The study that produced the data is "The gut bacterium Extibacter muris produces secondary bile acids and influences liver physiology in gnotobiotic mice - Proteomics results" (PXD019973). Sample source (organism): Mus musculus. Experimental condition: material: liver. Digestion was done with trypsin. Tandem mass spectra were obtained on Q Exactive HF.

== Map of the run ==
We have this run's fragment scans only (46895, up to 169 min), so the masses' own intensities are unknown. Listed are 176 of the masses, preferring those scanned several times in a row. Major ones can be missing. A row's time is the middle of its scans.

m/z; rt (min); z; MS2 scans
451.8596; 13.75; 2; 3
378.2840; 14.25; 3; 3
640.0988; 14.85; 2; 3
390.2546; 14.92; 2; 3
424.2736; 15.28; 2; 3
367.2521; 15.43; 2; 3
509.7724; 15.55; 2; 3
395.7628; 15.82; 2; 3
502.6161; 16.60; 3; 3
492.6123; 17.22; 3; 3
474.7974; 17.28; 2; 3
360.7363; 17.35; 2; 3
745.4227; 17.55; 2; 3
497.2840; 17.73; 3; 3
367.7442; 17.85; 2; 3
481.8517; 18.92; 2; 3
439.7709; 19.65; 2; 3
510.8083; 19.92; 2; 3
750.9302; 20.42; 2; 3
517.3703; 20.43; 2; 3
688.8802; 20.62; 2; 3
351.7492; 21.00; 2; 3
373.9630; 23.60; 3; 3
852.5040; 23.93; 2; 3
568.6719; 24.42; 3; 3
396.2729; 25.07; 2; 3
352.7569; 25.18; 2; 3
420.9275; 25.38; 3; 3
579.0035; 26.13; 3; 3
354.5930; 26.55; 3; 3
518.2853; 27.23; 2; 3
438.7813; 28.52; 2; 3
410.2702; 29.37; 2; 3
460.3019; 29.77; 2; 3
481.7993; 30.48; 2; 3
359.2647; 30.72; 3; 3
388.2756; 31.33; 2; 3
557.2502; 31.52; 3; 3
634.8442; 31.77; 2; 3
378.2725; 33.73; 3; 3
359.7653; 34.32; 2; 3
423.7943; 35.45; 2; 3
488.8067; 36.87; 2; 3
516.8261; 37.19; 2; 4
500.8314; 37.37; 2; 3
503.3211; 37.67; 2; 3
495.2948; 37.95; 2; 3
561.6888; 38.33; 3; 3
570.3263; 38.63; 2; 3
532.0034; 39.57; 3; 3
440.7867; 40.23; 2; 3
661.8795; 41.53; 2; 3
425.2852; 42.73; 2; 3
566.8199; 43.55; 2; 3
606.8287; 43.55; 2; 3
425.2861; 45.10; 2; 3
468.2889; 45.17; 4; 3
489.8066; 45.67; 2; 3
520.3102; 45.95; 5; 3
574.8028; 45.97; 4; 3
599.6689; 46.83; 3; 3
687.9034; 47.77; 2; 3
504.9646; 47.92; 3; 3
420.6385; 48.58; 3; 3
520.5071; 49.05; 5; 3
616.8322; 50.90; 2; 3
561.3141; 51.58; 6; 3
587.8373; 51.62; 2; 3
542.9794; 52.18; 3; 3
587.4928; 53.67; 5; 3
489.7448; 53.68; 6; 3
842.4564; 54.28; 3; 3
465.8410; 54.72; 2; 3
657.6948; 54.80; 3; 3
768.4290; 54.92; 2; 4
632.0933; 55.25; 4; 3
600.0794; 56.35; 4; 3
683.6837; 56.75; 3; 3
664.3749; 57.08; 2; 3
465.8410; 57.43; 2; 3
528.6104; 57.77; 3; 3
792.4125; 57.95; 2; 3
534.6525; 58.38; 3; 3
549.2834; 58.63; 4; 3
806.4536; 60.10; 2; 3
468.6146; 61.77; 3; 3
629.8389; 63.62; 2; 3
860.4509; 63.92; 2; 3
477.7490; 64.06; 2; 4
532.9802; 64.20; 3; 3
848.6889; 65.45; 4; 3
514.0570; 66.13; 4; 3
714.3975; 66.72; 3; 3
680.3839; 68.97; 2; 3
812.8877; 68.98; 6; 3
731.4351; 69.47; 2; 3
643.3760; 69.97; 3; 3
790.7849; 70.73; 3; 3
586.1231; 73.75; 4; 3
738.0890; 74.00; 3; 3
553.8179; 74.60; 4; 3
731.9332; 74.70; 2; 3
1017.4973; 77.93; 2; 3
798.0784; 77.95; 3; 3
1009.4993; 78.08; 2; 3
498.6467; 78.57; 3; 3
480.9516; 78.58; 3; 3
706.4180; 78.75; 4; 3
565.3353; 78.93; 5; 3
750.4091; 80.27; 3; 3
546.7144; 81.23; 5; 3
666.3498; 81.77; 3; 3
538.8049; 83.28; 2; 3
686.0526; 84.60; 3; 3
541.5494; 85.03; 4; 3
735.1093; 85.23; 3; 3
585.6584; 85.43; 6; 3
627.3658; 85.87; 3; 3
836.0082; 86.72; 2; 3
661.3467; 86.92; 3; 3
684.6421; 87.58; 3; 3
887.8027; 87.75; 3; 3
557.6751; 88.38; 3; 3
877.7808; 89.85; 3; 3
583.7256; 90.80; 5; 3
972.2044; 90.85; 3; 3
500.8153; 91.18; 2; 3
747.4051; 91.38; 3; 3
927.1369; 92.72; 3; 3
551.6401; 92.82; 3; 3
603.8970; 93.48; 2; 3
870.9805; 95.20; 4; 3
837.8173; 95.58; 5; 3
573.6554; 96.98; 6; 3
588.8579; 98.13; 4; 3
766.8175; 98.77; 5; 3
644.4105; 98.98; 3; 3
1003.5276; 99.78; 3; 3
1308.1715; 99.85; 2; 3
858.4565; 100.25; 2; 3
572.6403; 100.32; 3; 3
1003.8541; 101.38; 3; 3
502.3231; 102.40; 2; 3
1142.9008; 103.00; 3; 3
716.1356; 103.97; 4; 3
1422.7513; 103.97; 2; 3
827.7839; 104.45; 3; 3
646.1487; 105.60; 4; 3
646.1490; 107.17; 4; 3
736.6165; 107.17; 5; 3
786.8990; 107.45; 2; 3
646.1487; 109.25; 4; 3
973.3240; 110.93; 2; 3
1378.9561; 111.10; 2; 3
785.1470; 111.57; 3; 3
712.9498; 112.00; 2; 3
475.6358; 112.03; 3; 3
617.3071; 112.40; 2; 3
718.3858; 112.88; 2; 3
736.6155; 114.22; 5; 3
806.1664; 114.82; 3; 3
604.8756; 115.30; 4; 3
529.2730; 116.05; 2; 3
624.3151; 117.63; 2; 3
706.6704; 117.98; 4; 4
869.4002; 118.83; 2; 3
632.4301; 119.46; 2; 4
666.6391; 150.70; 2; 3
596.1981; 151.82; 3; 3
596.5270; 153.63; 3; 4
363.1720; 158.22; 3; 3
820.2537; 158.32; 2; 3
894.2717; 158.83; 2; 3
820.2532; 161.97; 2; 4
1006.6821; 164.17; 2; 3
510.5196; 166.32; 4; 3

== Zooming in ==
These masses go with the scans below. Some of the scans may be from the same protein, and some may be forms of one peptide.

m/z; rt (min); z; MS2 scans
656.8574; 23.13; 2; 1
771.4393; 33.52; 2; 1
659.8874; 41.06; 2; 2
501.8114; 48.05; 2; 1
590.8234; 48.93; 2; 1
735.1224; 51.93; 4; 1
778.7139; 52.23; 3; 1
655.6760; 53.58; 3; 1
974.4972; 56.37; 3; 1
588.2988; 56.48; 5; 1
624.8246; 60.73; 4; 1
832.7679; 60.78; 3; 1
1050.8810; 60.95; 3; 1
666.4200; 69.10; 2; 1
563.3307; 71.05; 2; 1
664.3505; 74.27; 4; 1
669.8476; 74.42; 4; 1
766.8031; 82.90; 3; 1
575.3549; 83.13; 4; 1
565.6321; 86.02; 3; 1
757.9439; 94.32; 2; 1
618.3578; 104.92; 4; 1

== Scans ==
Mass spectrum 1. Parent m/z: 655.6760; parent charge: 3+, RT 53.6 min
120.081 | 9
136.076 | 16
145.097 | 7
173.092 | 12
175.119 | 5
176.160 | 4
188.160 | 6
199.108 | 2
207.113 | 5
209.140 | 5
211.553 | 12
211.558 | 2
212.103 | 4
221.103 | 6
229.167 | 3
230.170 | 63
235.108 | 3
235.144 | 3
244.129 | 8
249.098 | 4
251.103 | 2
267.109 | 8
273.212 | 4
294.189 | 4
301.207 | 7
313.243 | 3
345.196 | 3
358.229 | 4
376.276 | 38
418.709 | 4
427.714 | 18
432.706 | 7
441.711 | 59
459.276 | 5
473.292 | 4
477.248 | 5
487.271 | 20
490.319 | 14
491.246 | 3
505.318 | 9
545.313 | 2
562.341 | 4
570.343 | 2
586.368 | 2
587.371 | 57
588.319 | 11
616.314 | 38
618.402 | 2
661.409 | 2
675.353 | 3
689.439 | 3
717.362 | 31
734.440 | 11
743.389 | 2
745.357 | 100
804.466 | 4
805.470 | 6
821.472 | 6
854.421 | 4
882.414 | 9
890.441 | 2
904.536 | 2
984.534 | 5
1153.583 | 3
Putative peptide: [TMT6plex]-AGEEEHVYSFPNK[TMT6plex]
Conf.: 0.99
From: Paxillin (Pxn, Q8VI36)
Peak identities: 745.357 b5, 230.170 whole tag, 441.711 b6++, 587.371 y3, 376.276 y1, 616.314 b4, 717.362 a5, 487.271 b3, 136.076 imm(Y), 490.319 y2, 734.440 y4, 588.319 a4, 882.414 b6, 120.081 imm(F), 267.109 int EH, 432.706 b6-H2O++, 301.207 b1, 821.472 y5, 207.113 int SF-CO, 984.534 y6, 459.276 a3, 854.421 a6, 212.103 int PN, 358.229 b2, 294.189 y3++, 249.098 int EH-H2O, 273.212 a1, 473.292 y2-NH3, 491.246 b7++, 675.353 y9++, 235.108 int SF, 251.103 int YS, 570.343 y3-NH3

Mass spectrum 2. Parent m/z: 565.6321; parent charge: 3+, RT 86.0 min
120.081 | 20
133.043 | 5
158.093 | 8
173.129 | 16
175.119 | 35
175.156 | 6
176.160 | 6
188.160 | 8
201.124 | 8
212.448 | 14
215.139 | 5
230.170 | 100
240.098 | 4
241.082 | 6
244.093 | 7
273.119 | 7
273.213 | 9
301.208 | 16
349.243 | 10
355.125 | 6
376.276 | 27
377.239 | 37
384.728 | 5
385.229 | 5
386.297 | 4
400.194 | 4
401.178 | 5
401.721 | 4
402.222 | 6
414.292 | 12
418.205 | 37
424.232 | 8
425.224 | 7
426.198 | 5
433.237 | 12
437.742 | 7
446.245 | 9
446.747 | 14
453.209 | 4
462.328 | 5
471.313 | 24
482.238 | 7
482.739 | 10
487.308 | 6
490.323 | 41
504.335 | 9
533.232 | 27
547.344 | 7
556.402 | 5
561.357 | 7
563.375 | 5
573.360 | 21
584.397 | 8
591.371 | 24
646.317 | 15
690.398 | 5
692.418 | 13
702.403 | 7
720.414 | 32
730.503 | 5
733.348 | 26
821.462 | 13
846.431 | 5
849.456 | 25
Putative peptide: [TMT6plex]-FLTEELSLDQDR
Conf.: 0.99
From: D-dopachrome decarboxylase (Ddt, O35215)
Peak identities: 230.170 whole tag, 490.323 b2, 418.205 y3, 377.239 b1, 175.119 y1, 720.414 b4, 533.232 y4, 733.348 y6, 849.456 b5, 591.371 b3, 573.360 b3-H2O, 120.081 imm(F), 173.129 int LS-CO, 646.317 y5, 821.462 a5, 692.418 a4, 349.243 a1, 201.124 int LS, 158.093 y1-NH3, 244.093 int DQ, 702.403 b4-H2O, 273.119 y2-NH3, 462.328 a2, 846.431 y7, 563.375 a3, 401.178 y3-NH3, 215.139 int LT, 400.194 y3-H2O

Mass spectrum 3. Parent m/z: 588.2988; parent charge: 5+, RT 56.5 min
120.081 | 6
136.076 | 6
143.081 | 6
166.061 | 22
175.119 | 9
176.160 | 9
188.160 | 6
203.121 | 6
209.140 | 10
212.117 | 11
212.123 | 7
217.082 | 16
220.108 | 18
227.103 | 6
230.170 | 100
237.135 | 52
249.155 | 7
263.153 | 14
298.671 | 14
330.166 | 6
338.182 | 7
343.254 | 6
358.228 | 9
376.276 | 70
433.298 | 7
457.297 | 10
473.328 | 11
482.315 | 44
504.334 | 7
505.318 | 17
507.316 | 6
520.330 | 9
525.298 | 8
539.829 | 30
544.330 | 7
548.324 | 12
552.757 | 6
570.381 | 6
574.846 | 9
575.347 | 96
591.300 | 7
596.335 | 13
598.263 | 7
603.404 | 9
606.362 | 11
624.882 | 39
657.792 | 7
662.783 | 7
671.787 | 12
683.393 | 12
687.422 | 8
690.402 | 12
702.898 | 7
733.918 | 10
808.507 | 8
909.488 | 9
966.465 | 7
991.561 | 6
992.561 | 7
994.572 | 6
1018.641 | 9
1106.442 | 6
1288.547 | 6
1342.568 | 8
Putative peptide: VHTVRDEEC[Carbamidomethyl]SELSM[Oxidation]VADK[TMT6plex]TEK[TMT6plex]
Conf.: 0.99
From: Major urinary protein 17 (Mup17, B5X0G2)
Peak identities: 230.170 whole tag, 575.347 y6++, 376.276 y1, 237.135 b2, 482.315 y4++, 624.882 y7++, 539.829 y5++, 505.318 y2, 217.082 int SE, 671.787 b11++, 606.362 y3, 209.140 a2, 1342.568 b11, 338.182 b3, 544.330 int ADK[TMT6plex], 598.263 b10-H2O++, 662.783 b11-H2O++, 966.465 b8, 330.166 int SEL

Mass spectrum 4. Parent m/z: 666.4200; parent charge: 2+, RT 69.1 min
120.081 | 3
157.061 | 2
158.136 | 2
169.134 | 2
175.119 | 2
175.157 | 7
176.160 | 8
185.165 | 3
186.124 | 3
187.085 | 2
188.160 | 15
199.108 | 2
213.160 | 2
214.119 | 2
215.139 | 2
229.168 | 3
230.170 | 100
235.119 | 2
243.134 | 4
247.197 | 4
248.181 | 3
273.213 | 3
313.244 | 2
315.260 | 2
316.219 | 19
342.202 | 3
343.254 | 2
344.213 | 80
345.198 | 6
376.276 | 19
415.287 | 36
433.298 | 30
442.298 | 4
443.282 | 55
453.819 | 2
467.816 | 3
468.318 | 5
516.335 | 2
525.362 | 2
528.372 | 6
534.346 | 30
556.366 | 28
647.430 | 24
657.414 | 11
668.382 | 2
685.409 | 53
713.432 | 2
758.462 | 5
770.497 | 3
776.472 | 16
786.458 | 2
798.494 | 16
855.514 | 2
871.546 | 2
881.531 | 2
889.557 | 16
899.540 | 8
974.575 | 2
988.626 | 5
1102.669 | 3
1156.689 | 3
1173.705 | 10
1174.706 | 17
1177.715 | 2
Putative peptide: [TMT6plex]-NVLELTGK[TMT6plex]
Conf.: 0.99
From: Glutamine amidotransferase-like class 1 domain-containing protein 3, mitochondrial (Gatd3, Q9D172)
Peak identities: 230.170 whole tag, 344.213 b1, 443.282 b2, 685.409 b4, 415.287 a2, 433.298 y2, 534.346 y3, 556.366 b3, 647.430 y4, 316.219 a1, 376.276 y1, 798.494 b5, 776.472 y5, 889.557 y6, 657.414 prec-H2O++, 899.540 b6, 528.372 a3, 988.626 y7, 758.462 y5-H2O, 243.134 int LE, 770.497 a5, 342.202 int VLE, 185.165 int VL-CO, 215.139 int LT, 668.382 b4-NH3, 213.160 int VL, 881.531 b6-H2O, 871.546 y6-H2O, 516.335 y3-H2O

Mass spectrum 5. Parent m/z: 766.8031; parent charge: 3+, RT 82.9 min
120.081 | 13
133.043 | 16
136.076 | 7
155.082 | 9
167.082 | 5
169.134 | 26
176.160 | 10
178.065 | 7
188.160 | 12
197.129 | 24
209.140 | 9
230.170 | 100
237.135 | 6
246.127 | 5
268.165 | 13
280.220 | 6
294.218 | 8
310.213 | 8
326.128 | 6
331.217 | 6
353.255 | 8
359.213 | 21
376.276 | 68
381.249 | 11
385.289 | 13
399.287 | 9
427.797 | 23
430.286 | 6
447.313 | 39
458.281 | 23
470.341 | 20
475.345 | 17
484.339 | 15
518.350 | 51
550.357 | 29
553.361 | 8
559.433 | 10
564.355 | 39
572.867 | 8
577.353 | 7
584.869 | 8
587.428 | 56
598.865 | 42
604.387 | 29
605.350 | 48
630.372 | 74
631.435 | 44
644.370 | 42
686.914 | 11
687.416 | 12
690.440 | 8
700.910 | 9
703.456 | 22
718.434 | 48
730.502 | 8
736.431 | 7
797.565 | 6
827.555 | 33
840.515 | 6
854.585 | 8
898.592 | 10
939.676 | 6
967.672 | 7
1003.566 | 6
Putative peptide: [TMT6plex]-K[TMT6plex]PIGLC[Carbamidomethyl]C[Carbamidomethyl]IAPVLAAK[TMT6plex]
Conf.: 0.99
From: Glutamine amidotransferase-like class 1 domain-containing protein 3, mitochondrial (Gatd3, Q9D172)
Peak identities: 230.170 whole tag, 376.276 y1, 587.428 b1, 518.350 y3, 631.435 y4, 644.370 b7++, 564.355 b6++, 447.313 y2, 827.555 y6, 427.797 b4++, 133.043 imm(C(cam)), 484.339 b5++, 268.165 int PIG, 381.249 int PIGL, 559.433 a1, 898.592 y7, 399.287 b3++, 700.910 b8++, 730.502 y5, 310.213 int PVL, 854.585 b4, 294.218 b1++, 967.672 b5, 736.431 b9++, 430.286 y2-NH3, 939.676 a5, 797.565 b3

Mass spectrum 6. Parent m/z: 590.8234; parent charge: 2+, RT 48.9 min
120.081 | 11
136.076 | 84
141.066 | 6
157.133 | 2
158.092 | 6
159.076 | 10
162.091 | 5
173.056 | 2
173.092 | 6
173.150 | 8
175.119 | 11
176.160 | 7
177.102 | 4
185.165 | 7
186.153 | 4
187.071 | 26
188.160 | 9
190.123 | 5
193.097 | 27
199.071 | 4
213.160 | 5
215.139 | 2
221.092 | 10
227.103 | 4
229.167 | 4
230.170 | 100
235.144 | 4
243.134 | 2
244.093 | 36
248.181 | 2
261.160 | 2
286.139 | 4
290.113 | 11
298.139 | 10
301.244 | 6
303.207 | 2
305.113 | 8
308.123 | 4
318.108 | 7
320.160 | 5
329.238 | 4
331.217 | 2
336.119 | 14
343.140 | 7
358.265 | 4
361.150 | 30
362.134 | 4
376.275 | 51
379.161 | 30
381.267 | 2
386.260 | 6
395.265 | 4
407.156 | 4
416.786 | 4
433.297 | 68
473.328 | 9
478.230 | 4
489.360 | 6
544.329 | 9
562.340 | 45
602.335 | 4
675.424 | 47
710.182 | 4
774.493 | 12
Putative peptide: ADGYVLEGK[TMT6plex]
Conf.: 0.99
From: Small ribosomal subunit protein eS8 (Rps8, P62242)
Peak identities: 230.170 whole tag, 136.076 imm(Y), 433.297 y2, 376.275 y1, 675.424 y4, 562.340 y3, 244.093 b3, 379.161 a4, 193.097 int GY-CO, 187.071 b2, 336.119 int DGY, 774.493 y5, 221.092 int GY, 159.076 a2, 544.329 y3-H2O, 185.165 int VL-CO, 213.160 int VL, 320.160 int GYV, 407.156 b4, 358.265 y1-H2O, 173.056 int DG, 215.139 int LE-CO, 243.134 int LE

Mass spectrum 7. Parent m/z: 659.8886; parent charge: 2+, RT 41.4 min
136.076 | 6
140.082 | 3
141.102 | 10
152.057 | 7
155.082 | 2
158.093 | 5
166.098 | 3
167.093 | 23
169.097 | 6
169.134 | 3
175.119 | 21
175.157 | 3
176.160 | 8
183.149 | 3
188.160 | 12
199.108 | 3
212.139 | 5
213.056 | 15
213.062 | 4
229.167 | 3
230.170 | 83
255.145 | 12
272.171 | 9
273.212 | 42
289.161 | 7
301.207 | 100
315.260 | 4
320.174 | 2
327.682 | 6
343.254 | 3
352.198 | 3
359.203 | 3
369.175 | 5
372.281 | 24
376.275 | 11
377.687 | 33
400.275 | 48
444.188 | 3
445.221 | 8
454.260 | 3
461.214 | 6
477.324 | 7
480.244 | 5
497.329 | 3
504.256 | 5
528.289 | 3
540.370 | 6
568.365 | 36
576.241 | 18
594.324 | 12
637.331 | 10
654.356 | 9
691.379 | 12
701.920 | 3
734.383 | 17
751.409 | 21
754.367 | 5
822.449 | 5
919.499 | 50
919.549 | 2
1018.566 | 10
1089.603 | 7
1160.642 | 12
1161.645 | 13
Putative peptide: [TMT6plex]-AVPAPPPTSPR
Conf.: 0.99
From: Serine protease HTRA2, mitochondrial (Htra2, Q9JIY5)
Peak identities: 301.207 b1, 230.170 whole tag, 919.499 y9, 400.275 b2, 273.212 a1, 568.365 b4, 372.281 a2, 751.409 y7, 175.119 y1, 734.383 y7-NH3, 255.145 y2-NH3, 637.331 y6-NH3, 1018.566 y10, 141.102 int PA-CO, 272.171 y2, 654.356 y6, 327.682 y6++, 169.097 int PA, 540.370 a4, 158.093 y1-NH3, 822.449 y8, 480.244 int PPPTS, 359.203 y3, 199.108 int PT, 497.329 b3

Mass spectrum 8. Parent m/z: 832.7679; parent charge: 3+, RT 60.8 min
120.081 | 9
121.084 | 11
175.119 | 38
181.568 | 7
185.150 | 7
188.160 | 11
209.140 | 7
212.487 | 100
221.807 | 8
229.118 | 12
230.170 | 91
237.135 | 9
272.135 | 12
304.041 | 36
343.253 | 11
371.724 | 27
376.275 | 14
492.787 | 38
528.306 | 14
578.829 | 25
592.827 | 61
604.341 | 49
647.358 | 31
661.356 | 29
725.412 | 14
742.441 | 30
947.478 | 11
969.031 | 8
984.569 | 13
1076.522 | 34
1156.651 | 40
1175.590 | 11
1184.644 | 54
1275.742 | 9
Putative peptide: [TMT6plex]-LRQDLEAEHVEVEDTTLNR
Conf.: 0.99
From: BolA-like protein 2 (Bola2, Q8BGS2)
Peak identities: 230.170 whole tag, 592.827 b8++, 1184.644 b8, 604.341 y5, 1156.651 a8, 175.119 y1, 492.787 b6++, 1076.522 y9, 742.441 b4, 661.356 b9++, 371.724 b4++, 528.306 b7++, 725.412 b4-NH3, 984.569 b6, 229.118 int DL, 272.135 y2-NH3, 1175.590 y10, 343.253 b1, 947.478 y8, 237.135 int HV, 209.140 int HV-CO

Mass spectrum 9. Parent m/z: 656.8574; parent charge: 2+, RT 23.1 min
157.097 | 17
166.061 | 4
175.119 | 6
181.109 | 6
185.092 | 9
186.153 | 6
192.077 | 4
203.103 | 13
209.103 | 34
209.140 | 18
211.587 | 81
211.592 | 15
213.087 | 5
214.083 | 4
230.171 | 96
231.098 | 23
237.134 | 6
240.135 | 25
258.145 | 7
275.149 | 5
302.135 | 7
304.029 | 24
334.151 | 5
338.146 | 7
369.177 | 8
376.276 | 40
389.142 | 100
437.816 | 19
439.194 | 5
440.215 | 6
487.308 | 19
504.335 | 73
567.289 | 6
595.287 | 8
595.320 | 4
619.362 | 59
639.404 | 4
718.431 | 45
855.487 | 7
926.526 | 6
Putative peptide: GVTEAHVDQK[TMT6plex]
Conf.: 0.99
From: Glutamine amidotransferase-like class 1 domain-containing protein 3, mitochondrial (Gatd3, Q9D172)
Peak identities: 230.171 whole tag, 504.335 y2, 619.362 y3, 718.431 y4, 376.276 y1, 240.135 b3-H2O, 487.308 y2-NH3, 157.097 b2, 595.287 b6, 369.177 b4-H2O, 338.146 int EAH, 855.487 y5, 302.135 int TEA, 258.145 b3, 926.526 y6, 440.215 b5-H2O, 567.289 a6, 439.194 int TEAH

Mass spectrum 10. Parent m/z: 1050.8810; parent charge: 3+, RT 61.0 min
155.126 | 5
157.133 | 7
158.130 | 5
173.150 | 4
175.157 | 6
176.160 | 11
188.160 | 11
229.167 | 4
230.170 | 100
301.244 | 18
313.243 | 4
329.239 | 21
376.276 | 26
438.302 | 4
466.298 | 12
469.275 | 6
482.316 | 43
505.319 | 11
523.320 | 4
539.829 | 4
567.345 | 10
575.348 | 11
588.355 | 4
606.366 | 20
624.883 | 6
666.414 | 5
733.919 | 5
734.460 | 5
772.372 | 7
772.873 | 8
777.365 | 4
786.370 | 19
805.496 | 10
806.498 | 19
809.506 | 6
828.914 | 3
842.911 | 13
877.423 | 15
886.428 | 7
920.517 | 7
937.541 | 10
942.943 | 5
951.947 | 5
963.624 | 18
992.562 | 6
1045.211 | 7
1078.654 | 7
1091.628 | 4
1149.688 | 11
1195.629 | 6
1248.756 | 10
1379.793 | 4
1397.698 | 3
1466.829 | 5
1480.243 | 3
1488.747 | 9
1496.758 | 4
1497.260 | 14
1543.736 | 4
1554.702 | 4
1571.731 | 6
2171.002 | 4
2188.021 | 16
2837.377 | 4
Compared with scan 3, the neutral mass is about 213.16 Da heavier. The peaks in common include scan 3's y1, y2, y3, y4++, y5++, y6++ and y7++.
Putative peptide: [TMT6plex]-VHTVRDEEC[Carbamidomethyl]SELSMVADK[TMT6plex]TEK[TMT6plex]
Conf.: 0.99
From: Major urinary protein 17 (Mup17, B5X0G2)
Peak identities: 230.170 whole tag, 482.316 y4++, 376.276 y1, 329.239 b1, 606.366 y3, 786.370 b11++, 301.244 a1, 963.624 y4, 2188.021 b17, 877.423 b13-H2O++, 842.911 b12++, 466.298 b2, 505.319 y2, 1149.688 y6, 575.348 y6++, 1248.756 y7, 937.541 b6, 805.496 b5-NH3, 567.345 b3, 886.428 b13++, 920.517 b6-NH3, 1045.211 prec-NH3+++, 1078.654 y5, 469.275 b6++, 624.883 y7++, 1195.629 b8, 1571.731 b11, 1466.829 y9, 666.414 b4, 733.919 y9++, 951.947 b14++, 942.943 b14-H2O++, 777.365 b11-H2O++, 1543.736 a11, 2171.002 b17-NH3, 1379.793 y8, 539.829 y5++, 438.302 a2, 1554.702 b11-NH3, 588.355 y3-H2O

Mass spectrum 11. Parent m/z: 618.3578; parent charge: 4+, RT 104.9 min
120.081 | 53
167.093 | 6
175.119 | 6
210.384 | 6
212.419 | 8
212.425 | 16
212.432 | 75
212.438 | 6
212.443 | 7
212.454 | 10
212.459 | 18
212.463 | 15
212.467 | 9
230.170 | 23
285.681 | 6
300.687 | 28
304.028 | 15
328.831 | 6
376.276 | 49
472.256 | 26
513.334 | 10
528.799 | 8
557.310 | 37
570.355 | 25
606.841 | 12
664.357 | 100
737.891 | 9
Putative peptide: [TMT6plex]-RVDVEDLGVDFLTIVGHK[TMT6plex]
Conf.: 0.99
From: Selenocysteine lyase (Scly, Q9JLI6)
Peak identities: 664.357 b10++, 120.081 imm(F), 376.276 y1, 557.310 b8++, 300.687 b3++, 472.256 b6++, 570.355 y3, 230.170 whole tag, 606.841 b9++, 513.334 y2, 737.891 b11++, 528.799 b7++, 285.681 y3++

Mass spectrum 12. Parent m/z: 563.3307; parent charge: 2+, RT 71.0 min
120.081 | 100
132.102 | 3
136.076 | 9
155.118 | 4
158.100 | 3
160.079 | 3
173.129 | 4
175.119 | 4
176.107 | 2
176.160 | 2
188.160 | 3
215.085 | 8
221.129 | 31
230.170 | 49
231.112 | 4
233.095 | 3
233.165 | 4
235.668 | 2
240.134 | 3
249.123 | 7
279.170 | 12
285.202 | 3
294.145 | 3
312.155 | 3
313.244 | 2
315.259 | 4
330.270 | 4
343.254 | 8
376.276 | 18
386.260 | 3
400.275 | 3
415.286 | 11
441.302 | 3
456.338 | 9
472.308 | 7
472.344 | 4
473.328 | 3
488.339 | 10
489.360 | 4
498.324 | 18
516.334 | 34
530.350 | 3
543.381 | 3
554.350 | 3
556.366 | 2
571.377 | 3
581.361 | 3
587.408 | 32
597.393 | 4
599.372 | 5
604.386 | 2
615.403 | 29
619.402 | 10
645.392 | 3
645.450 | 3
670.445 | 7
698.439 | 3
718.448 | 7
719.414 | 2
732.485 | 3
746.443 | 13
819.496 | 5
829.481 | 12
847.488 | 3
Putative peptide: K[TMT6plex]GTVMTFL
Conf.: 0.75
Alternative assignments: anything else 0.25
From: D-dopachrome decarboxylase (Ddt, O35215), if the peptide is right
Peak identities: 120.081 imm(F), 230.170 whole tag, 516.334 b3, 587.408 a4, 221.129 int TF-CO, 615.403 b4, 498.324 b3-H2O, 746.443 b5, 829.481 b6-H2O, 279.170 y2, 415.286 b2, 488.339 a3, 215.085 int MT-H2O, 718.448 a5, 249.123 int TF, 819.496 a6, 597.393 b4-H2O, 231.112 int TF-H2O, 330.270 a1, 847.488 b6, 132.102 y1, 233.095 int MT

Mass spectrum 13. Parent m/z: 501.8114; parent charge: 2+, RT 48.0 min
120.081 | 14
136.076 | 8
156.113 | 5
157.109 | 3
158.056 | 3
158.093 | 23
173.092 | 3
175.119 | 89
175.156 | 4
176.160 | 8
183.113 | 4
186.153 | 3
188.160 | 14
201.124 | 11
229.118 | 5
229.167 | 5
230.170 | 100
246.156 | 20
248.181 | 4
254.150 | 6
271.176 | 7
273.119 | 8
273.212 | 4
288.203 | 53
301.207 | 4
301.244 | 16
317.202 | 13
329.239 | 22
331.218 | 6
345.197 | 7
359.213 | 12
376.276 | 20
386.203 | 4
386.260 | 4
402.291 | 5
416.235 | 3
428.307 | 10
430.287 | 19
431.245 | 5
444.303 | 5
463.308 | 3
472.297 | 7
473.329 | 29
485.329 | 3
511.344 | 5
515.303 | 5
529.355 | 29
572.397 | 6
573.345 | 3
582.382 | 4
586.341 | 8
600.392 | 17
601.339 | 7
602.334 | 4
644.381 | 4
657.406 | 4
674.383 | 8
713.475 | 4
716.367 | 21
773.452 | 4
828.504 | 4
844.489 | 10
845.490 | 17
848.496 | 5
Putative peptide: [TMT6plex]-VVTALDR
Conf.: 0.99
From: Paxillin (Pxn, Q8VI36)
Peak identities: 230.170 whole tag, 175.119 y1, 529.355 b3, 158.093 y1-NH3, 329.239 b1, 600.392 b4, 301.244 a1, 428.307 b2, 273.119 y2-NH3, 674.383 y6, 572.397 a4, 511.344 b3-H2O, 713.475 b5, 386.203 y3-NH3, 828.504 b6, 582.382 b4-H2O, 157.109 y1-H2O

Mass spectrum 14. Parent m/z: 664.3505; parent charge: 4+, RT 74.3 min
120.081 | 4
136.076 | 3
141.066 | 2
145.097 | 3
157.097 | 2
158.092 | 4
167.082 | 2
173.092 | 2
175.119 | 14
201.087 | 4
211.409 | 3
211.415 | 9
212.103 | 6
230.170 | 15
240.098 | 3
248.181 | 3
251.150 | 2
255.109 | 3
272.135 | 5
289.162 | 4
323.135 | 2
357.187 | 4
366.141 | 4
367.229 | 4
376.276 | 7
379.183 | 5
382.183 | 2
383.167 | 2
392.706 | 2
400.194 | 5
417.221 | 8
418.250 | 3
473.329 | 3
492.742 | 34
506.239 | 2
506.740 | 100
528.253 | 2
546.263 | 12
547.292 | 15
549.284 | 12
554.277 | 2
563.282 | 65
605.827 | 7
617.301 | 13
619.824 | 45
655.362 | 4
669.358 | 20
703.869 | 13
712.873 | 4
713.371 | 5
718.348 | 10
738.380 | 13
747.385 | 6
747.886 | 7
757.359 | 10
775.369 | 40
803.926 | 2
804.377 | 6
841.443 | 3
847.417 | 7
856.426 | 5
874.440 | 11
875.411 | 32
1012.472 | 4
Putative peptide: [TMT6plex]-STEPC[Carbamidomethyl]AHLLVSSIGVVGTAEQNR
Conf.: 0.99
From: D-dopachrome decarboxylase (Ddt, O35215)
Peak identities: 506.740 b7++, 563.282 b8++, 619.824 b9++, 775.369 y7, 875.411 b6, 669.358 b10++, 547.292 b3, 230.170 whole tag, 175.119 y1, 617.301 y5, 703.869 b11-H2O++, 546.263 y4, 874.440 y8, 757.359 y7-H2O, 718.348 y6, 417.221 y3, 747.886 b12-H2O++ isotope, 847.417 a6, 804.377 b5, 747.385 b12-H2O++, 272.135 y2-NH3, 856.426 y8-H2O, 400.194 y3-NH3, 713.371 b11++ isotope, 379.183 y7-H2O++, 1012.472 b7, 158.092 y1-NH3, 201.087 int AE, 289.162 y2, 712.873 b11++, 841.443 b14++, 418.250 b2, 145.097 int TA-CO, 157.097 int GV, 803.926 b13-H2O++, 251.150 int HL, 173.092 int TA, 528.253 y4-H2O, 554.277 b8-H2O++

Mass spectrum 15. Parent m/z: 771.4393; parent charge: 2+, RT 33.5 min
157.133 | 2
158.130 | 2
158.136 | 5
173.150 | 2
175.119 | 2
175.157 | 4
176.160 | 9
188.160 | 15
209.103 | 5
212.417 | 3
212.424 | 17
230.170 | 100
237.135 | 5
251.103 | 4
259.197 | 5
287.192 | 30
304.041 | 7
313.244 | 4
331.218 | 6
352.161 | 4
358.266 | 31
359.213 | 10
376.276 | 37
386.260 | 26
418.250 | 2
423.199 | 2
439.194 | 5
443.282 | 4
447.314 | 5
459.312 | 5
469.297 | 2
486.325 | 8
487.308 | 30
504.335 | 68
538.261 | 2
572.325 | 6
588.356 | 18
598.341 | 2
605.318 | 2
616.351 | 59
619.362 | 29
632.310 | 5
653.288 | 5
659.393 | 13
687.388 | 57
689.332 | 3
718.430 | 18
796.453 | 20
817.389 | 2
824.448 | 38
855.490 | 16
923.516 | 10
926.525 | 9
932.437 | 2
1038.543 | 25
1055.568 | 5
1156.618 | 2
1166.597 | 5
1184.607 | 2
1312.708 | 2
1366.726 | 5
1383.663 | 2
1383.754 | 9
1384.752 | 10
Relative to scan 9, the neutral mass is about 229.16 Da heavier. The peaks in common include that scan's y1, y2, y3, y4, y5 and y6. Shifted by that mass: scan 9's b2 to 386.260, b3 to 487.308, b6 to 824.448.
Putative peptide: [TMT6plex]-GVTEAHVDQK[TMT6plex]
Conf.: 0.99
From: Glutamine amidotransferase-like class 1 domain-containing protein 3, mitochondrial (Gatd3, Q9D172)
Peak identities: 230.170 whole tag, 504.335 y2, 616.351 b4, 687.388 b5, 824.448 b6, 376.276 y1, 358.266 a2, 487.308 b3, 287.192 b1, 619.362 y3, 386.260 b2, 1038.543 b8, 796.453 a6, 718.430 y4, 588.356 a4, 855.490 y5, 659.393 a5, 923.516 b7, 926.525 y6, 486.325 y2-H2O, 237.135 int HV, 209.103 int AH, 459.312 a3, 1055.568 y7, 1166.597 b9, 259.197 a1, 439.194 int TEAH, 352.161 int HVD, 598.341 b4-H2O, 1156.618 y8, 469.297 b3-H2O, 423.199 int AHVD

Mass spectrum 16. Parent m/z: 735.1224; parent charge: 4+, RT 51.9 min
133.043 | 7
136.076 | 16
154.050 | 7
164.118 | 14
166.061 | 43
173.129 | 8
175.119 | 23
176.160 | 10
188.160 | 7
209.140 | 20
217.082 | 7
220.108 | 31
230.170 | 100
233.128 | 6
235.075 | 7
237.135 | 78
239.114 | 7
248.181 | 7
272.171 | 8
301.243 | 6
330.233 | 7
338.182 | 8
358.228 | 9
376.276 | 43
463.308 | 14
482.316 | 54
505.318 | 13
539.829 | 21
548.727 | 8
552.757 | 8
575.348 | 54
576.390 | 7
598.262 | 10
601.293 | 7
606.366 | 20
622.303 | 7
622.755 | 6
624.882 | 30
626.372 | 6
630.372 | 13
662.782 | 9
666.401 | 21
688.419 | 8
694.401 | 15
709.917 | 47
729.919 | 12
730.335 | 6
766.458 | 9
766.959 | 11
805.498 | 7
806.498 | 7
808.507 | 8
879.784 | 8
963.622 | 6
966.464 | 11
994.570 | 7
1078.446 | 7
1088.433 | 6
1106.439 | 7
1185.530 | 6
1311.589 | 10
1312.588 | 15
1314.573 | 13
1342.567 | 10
The same neutral mass as scan 3, at another charge, but 5 min earlier. The peaks in common include scan 3's b11, y1, y2, y3, y4++, y5++, y6++ and y7++.
Putative peptide: VHTVRDEEC[Carbamidomethyl]SELSM[Oxidation]VADK[TMT6plex]TEK[TMT6plex]
Conf.: 0.99
From: Major urinary protein 17 (Mup17, B5X0G2)
Peak identities: 230.170 whole tag, 237.135 b2, 482.316 y4++, 575.348 y6++, 376.276 y1, 624.882 y7++, 539.829 y5++, 209.140 a2, 606.366 y3, 505.318 y2, 1314.573 a11, 966.464 b8, 598.262 b10-H2O++, 1342.567 b11, 662.782 b11-H2O++, 338.182 b3, 133.043 imm(C(cam)), 963.622 y4

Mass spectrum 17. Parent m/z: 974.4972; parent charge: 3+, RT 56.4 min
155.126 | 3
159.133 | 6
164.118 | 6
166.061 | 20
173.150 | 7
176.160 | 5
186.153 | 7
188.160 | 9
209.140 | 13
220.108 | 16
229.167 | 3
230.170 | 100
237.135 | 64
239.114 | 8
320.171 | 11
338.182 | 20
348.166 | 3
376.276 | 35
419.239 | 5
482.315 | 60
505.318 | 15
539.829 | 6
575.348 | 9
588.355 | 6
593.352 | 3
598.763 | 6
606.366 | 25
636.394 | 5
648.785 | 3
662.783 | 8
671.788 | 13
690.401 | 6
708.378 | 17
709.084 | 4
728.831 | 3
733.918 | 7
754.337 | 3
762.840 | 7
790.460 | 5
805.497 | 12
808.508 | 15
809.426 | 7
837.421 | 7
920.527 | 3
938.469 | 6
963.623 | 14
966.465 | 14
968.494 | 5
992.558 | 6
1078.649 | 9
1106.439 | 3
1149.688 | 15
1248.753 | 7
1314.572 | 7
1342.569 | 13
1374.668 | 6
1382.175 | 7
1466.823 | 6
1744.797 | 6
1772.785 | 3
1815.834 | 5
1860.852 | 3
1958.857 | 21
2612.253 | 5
Against scan 10, the neutral mass is about 229.15 Da lighter. The peaks in common include that scan's y4++, y5, y5++, y6, y6++, y7, y9 and y9++. Shifted by that mass, divided by the ion's charge: scan 10's b6 to 708.378, b8 to 966.465, b11 to 1342.569, b11++ to 671.788, b17 to 1958.857.
Putative peptide: VHTVRDEEC[Carbamidomethyl]SELSMVADK[TMT6plex]TEK[TMT6plex]
Conf.: 0.99
From: Major urinary protein 17 (Mup17, B5X0G2)
Peak identities: 230.170 whole tag, 237.135 b2, 482.315 y4++, 376.276 y1, 606.366 y3, 1958.857 b17, 338.182 b3, 708.378 b6, 505.318 y2, 1149.688 y6, 963.623 y4, 966.465 b8, 1342.569 b11, 671.788 b11++, 209.140 a2, 320.171 b3-H2O, 575.348 y6++, 1078.649 y5, 239.114 int HT, 662.783 b11-H2O++, 1314.572 a11, 733.918 y9++, 1248.753 y7, 809.426 a7, 762.840 b13-H2O++, 837.421 b7, 1744.797 a15, 539.829 y5++, 1466.823 y9, 938.469 a8, 588.355 y3-H2O, 690.401 y8++, 419.239 b4-H2O, 790.460 y10++, 968.494 prec-H2O+++, 593.352 b5, 1772.785 b15

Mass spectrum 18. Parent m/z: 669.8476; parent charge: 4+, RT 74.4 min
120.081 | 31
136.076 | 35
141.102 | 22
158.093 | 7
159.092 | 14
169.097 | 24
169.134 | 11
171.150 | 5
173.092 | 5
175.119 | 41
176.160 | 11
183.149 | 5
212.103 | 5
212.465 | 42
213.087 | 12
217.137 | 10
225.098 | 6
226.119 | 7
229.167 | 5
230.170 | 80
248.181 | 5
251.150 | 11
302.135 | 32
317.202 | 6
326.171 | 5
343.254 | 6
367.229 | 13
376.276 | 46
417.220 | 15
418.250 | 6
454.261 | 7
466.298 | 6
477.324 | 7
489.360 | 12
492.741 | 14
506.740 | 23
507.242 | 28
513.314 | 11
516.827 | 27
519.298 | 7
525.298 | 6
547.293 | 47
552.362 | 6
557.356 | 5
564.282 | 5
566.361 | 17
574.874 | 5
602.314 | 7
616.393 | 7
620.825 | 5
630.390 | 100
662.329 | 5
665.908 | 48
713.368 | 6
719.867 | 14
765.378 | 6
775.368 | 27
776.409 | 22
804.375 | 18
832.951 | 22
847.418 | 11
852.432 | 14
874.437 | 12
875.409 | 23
Putative peptide: unidentified

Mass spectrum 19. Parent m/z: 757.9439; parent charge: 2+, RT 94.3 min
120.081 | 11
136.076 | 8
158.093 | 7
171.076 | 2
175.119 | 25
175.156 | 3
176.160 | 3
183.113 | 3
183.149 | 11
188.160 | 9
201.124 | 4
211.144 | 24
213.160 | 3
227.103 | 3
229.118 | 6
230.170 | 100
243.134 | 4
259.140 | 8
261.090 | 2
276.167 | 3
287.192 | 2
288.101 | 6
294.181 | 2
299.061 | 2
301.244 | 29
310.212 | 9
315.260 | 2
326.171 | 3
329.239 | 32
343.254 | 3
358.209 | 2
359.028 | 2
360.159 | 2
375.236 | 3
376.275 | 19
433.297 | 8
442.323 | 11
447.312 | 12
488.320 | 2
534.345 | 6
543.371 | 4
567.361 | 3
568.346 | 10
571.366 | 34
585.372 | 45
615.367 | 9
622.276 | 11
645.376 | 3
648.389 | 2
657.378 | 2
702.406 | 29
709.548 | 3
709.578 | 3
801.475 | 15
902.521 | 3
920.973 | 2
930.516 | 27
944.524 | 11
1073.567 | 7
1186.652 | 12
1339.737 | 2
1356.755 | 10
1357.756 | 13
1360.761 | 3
Putative peptide: [TMT6plex]-VLEMVEPLVTR
Conf.: 0.99
From: Apolipoprotein C-IV (Apoc4, Q61268)
Peak identities: 230.170 whole tag, 585.372 y5, 571.366 b3, 329.239 b1, 301.244 a1, 702.406 b4, 930.516 b6, 175.119 y1, 211.144 int PL, 801.475 b5, 1186.652 y10, 442.323 b2, 183.149 int PL-CO, 944.524 y8, 568.346 y5-NH3, 310.212 int PLV, 259.140 y2-NH3, 1073.567 y9, 158.093 y1-NH3, 229.118 int VE, 201.124 int VT, 243.134 int LE, 543.371 a3, 276.167 y2, 375.236 y3, 213.160 int LV, 183.113 int VT-H2O, 902.521 a6, 227.103 int EP, 567.361 y5-H2O, 326.171 int VEP, 261.090 int EM, 360.159 int EMV, 358.209 y3-NH3, 488.320 y4

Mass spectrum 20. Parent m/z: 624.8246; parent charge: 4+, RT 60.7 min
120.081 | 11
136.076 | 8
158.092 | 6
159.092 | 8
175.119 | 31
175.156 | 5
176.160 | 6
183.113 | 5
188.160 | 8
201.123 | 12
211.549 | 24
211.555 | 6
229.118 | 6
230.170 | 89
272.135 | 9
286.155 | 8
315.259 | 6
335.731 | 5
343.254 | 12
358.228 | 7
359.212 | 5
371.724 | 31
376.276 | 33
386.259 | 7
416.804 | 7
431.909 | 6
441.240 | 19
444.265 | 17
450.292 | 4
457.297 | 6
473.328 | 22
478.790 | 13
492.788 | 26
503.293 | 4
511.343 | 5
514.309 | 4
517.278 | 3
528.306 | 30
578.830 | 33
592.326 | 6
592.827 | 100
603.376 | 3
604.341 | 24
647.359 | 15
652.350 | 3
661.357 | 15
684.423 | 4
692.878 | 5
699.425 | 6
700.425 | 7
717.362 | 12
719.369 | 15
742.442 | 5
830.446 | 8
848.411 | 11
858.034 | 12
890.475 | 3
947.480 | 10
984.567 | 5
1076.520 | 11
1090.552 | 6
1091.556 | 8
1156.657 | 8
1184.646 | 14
Same neutral mass as scan 8, in a different charge state and at about the same time. The peaks in common include that scan's b7++, b8, b8++, b9++, y1, y5, y8 and y9.
Putative peptide: [TMT6plex]-LRQDLEAEHVEVEDTTLNR
Conf.: 0.90
From: BolA-like protein 2 (Bola2, Q8BGS2)
Peak identities: 592.827 b8++, 230.170 whole tag, 175.119 y1, 371.724 b4++, 528.306 b7++, 492.788 b6++, 604.341 y5, 441.240 b9+++, 661.357 b9++, 719.369 y6, 1184.646 b8, 343.254 b1, 201.123 int DL-CO, 848.411 y7, 1076.520 y9, 947.480 y8, 272.135 y2-NH3, 1156.657 a8, 315.259 a1, 158.092 y1-NH3, 229.118 int DL, 984.567 b6, 742.442 b4, 503.293 y4, 517.278 b11+++, 652.350 b9-H2O++

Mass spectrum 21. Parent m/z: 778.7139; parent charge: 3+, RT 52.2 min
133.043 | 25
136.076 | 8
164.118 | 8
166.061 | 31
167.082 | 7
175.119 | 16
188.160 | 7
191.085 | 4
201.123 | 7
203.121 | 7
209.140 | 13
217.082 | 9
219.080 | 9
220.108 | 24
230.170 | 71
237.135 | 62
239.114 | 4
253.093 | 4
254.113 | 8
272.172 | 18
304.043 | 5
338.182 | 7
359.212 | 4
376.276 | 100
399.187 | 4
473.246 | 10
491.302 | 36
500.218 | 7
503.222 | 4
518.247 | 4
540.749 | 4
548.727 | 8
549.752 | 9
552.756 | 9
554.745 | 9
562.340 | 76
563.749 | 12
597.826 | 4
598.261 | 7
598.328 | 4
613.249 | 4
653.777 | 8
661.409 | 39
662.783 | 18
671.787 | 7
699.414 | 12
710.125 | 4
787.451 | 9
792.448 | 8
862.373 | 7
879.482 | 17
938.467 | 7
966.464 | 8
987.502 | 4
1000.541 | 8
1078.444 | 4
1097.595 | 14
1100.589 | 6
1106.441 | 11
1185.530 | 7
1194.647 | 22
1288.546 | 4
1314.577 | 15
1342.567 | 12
Relative to scan 17, this peptide measures about 587.35 Da lighter. Shared peaks include scan 17's b2, b3, b8, b11, b11++ and y1. Moved by the same mass: that scan's y5 to 491.302 (y2 here), y6 to 562.340 (y3 here), y7 to 661.409 (y4 here), y9 to 879.482 (y6 here).
Putative peptide: VHTVRDEEC[Carbamidomethyl]SELSMVADK[TMT6plex]
Conf.: 0.99
From: Major urinary protein 17 (Mup17, B5X0G2)
Peak identities: 376.276 y1, 562.340 y3, 230.170 whole tag, 237.135 b2, 661.409 y4, 491.302 y2, 133.043 imm(C(cam)), 662.783 b11-H2O++, 879.482 y6, 1314.577 a11, 209.140 a2, 1342.567 b11, 563.749 b9++, 554.745 b9-H2O++, 219.080 int SM, 217.082 int SE, 792.448 y5, 966.464 b8, 598.261 b10-H2O++, 338.182 b3, 671.787 b11++, 938.467 a8, 201.123 int TV, 239.114 int HT, 191.085 int SM-CO

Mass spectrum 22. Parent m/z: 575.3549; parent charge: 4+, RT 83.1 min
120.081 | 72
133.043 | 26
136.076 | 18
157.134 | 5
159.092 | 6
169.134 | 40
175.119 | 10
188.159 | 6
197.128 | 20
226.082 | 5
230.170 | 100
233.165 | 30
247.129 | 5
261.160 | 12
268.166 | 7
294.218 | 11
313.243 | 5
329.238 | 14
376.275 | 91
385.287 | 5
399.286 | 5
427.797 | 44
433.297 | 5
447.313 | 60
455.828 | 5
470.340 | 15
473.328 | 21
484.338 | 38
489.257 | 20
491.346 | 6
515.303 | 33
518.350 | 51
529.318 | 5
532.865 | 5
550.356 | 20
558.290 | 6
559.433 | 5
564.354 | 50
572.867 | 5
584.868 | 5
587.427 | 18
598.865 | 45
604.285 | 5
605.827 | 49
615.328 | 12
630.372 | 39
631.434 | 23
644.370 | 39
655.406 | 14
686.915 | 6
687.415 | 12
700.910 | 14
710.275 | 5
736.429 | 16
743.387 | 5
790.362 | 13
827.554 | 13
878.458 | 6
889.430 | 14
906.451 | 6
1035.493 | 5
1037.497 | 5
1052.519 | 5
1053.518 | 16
Same neutral mass as scan 5, in a different charge state and at about the same time. The peaks in common include that scan's b7++, b8++, b9++, y1, y2, y3, y4 and y6.
Putative peptide: [TMT6plex]-K[TMT6plex]PIGLC[Carbamidomethyl]C[Carbamidomethyl]IAPVLAAK[TMT6plex]
Conf.: 0.99
From: Glutamine amidotransferase-like class 1 domain-containing protein 3, mitochondrial (Gatd3, Q9D172)
Peak identities: 230.170 whole tag, 376.275 y1, 447.313 y2, 518.350 y3, 564.354 b6++, 427.797 b4++, 644.370 b7++, 484.338 b5++, 133.043 imm(C(cam)), 631.434 y4, 587.427 b1, 736.429 b9++, 700.910 b8++, 827.554 y6, 294.218 b1++, 268.166 int PIG, 559.433 a1, 399.286 b3++

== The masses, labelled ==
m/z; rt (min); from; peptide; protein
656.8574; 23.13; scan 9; GVTEAHVDQK[TMT6plex]; Gatd3
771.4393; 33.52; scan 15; [TMT6plex]-GVTEAHVDQK[TMT6plex]; Gatd3
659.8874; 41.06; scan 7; [TMT6plex]-AVPAPPPTSPR; Htra2
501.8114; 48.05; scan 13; [TMT6plex]-VVTALDR; Pxn
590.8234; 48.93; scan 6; ADGYVLEGK[TMT6plex]; Rps8
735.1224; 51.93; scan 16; VHTVRDEEC[Carbamidomethyl]SELSM[Oxidation]VADK[TMT6plex]TEK[TMT6plex]; Mup17
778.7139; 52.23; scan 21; VHTVRDEEC[Carbamidomethyl]SELSMVADK[TMT6plex]; Mup17
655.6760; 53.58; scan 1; [TMT6plex]-AGEEEHVYSFPNK[TMT6plex]; Pxn
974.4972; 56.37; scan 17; VHTVRDEEC[Carbamidomethyl]SELSMVADK[TMT6plex]TEK[TMT6plex]; Mup17
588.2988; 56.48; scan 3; VHTVRDEEC[Carbamidomethyl]SELSM[Oxidation]VADK[TMT6plex]TEK[TMT6plex]; Mup17
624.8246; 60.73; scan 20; [TMT6plex]-LRQDLEAEHVEVEDTTLNR; Bola2
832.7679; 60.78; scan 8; [TMT6plex]-LRQDLEAEHVEVEDTTLNR; Bola2
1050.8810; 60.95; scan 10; [TMT6plex]-VHTVRDEEC[Carbamidomethyl]SELSMVADK[TMT6plex]TEK[TMT6plex]; Mup17
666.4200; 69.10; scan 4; [TMT6plex]-NVLELTGK[TMT6plex]; Gatd3
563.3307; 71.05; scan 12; K[TMT6plex]GTVMTFL (uncertain); Ddt, if the peptide is right
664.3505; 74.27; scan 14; [TMT6plex]-STEPC[Carbamidomethyl]AHLLVSSIGVVGTAEQNR; Ddt
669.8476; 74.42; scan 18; unlabelled; -
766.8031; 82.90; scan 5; [TMT6plex]-K[TMT6plex]PIGLC[Carbamidomethyl]C[Carbamidomethyl]IAPVLAAK[TMT6plex]; Gatd3
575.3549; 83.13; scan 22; [TMT6plex]-K[TMT6plex]PIGLC[Carbamidomethyl]C[Carbamidomethyl]IAPVLAAK[TMT6plex]; Gatd3
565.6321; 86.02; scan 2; [TMT6plex]-FLTEELSLDQDR; Ddt
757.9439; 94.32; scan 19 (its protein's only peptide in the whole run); [TMT6plex]-VLEMVEPLVTR; Apoc4 (rests on one peptide)
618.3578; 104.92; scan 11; [TMT6plex]-RVDVEDLGVDFLTIVGHK[TMT6plex]; Scly

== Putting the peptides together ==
- Scans 1 and 13: 2 peptides of Paxillin (Pxn, Q8VI36). These scans cover residues 111-123 and 428-434 of its 591 residues.
- Scans 2 and 14: 2 peptides of D-dopachrome decarboxylase (Ddt, O35215). These scans cover residues 53-75 and 84-95 of its 118 residues. Scan 12 may belong here too.
- Scans 3, 10, 16, 17 and 21: 2 peptides of Major urinary protein 17 (Mup17, B5X0G2). These scans cover residues 74-94 of its 180 residues.
- Scans 4, 5, 9, 15 and 22: 3 peptides of Glutamine amidotransferase-like class 1 domain-containing protein 3, mitochondrial (Gatd3, Q9D172). These scans cover residues 169-183, 222-231 and 259-266 of its 266 residues.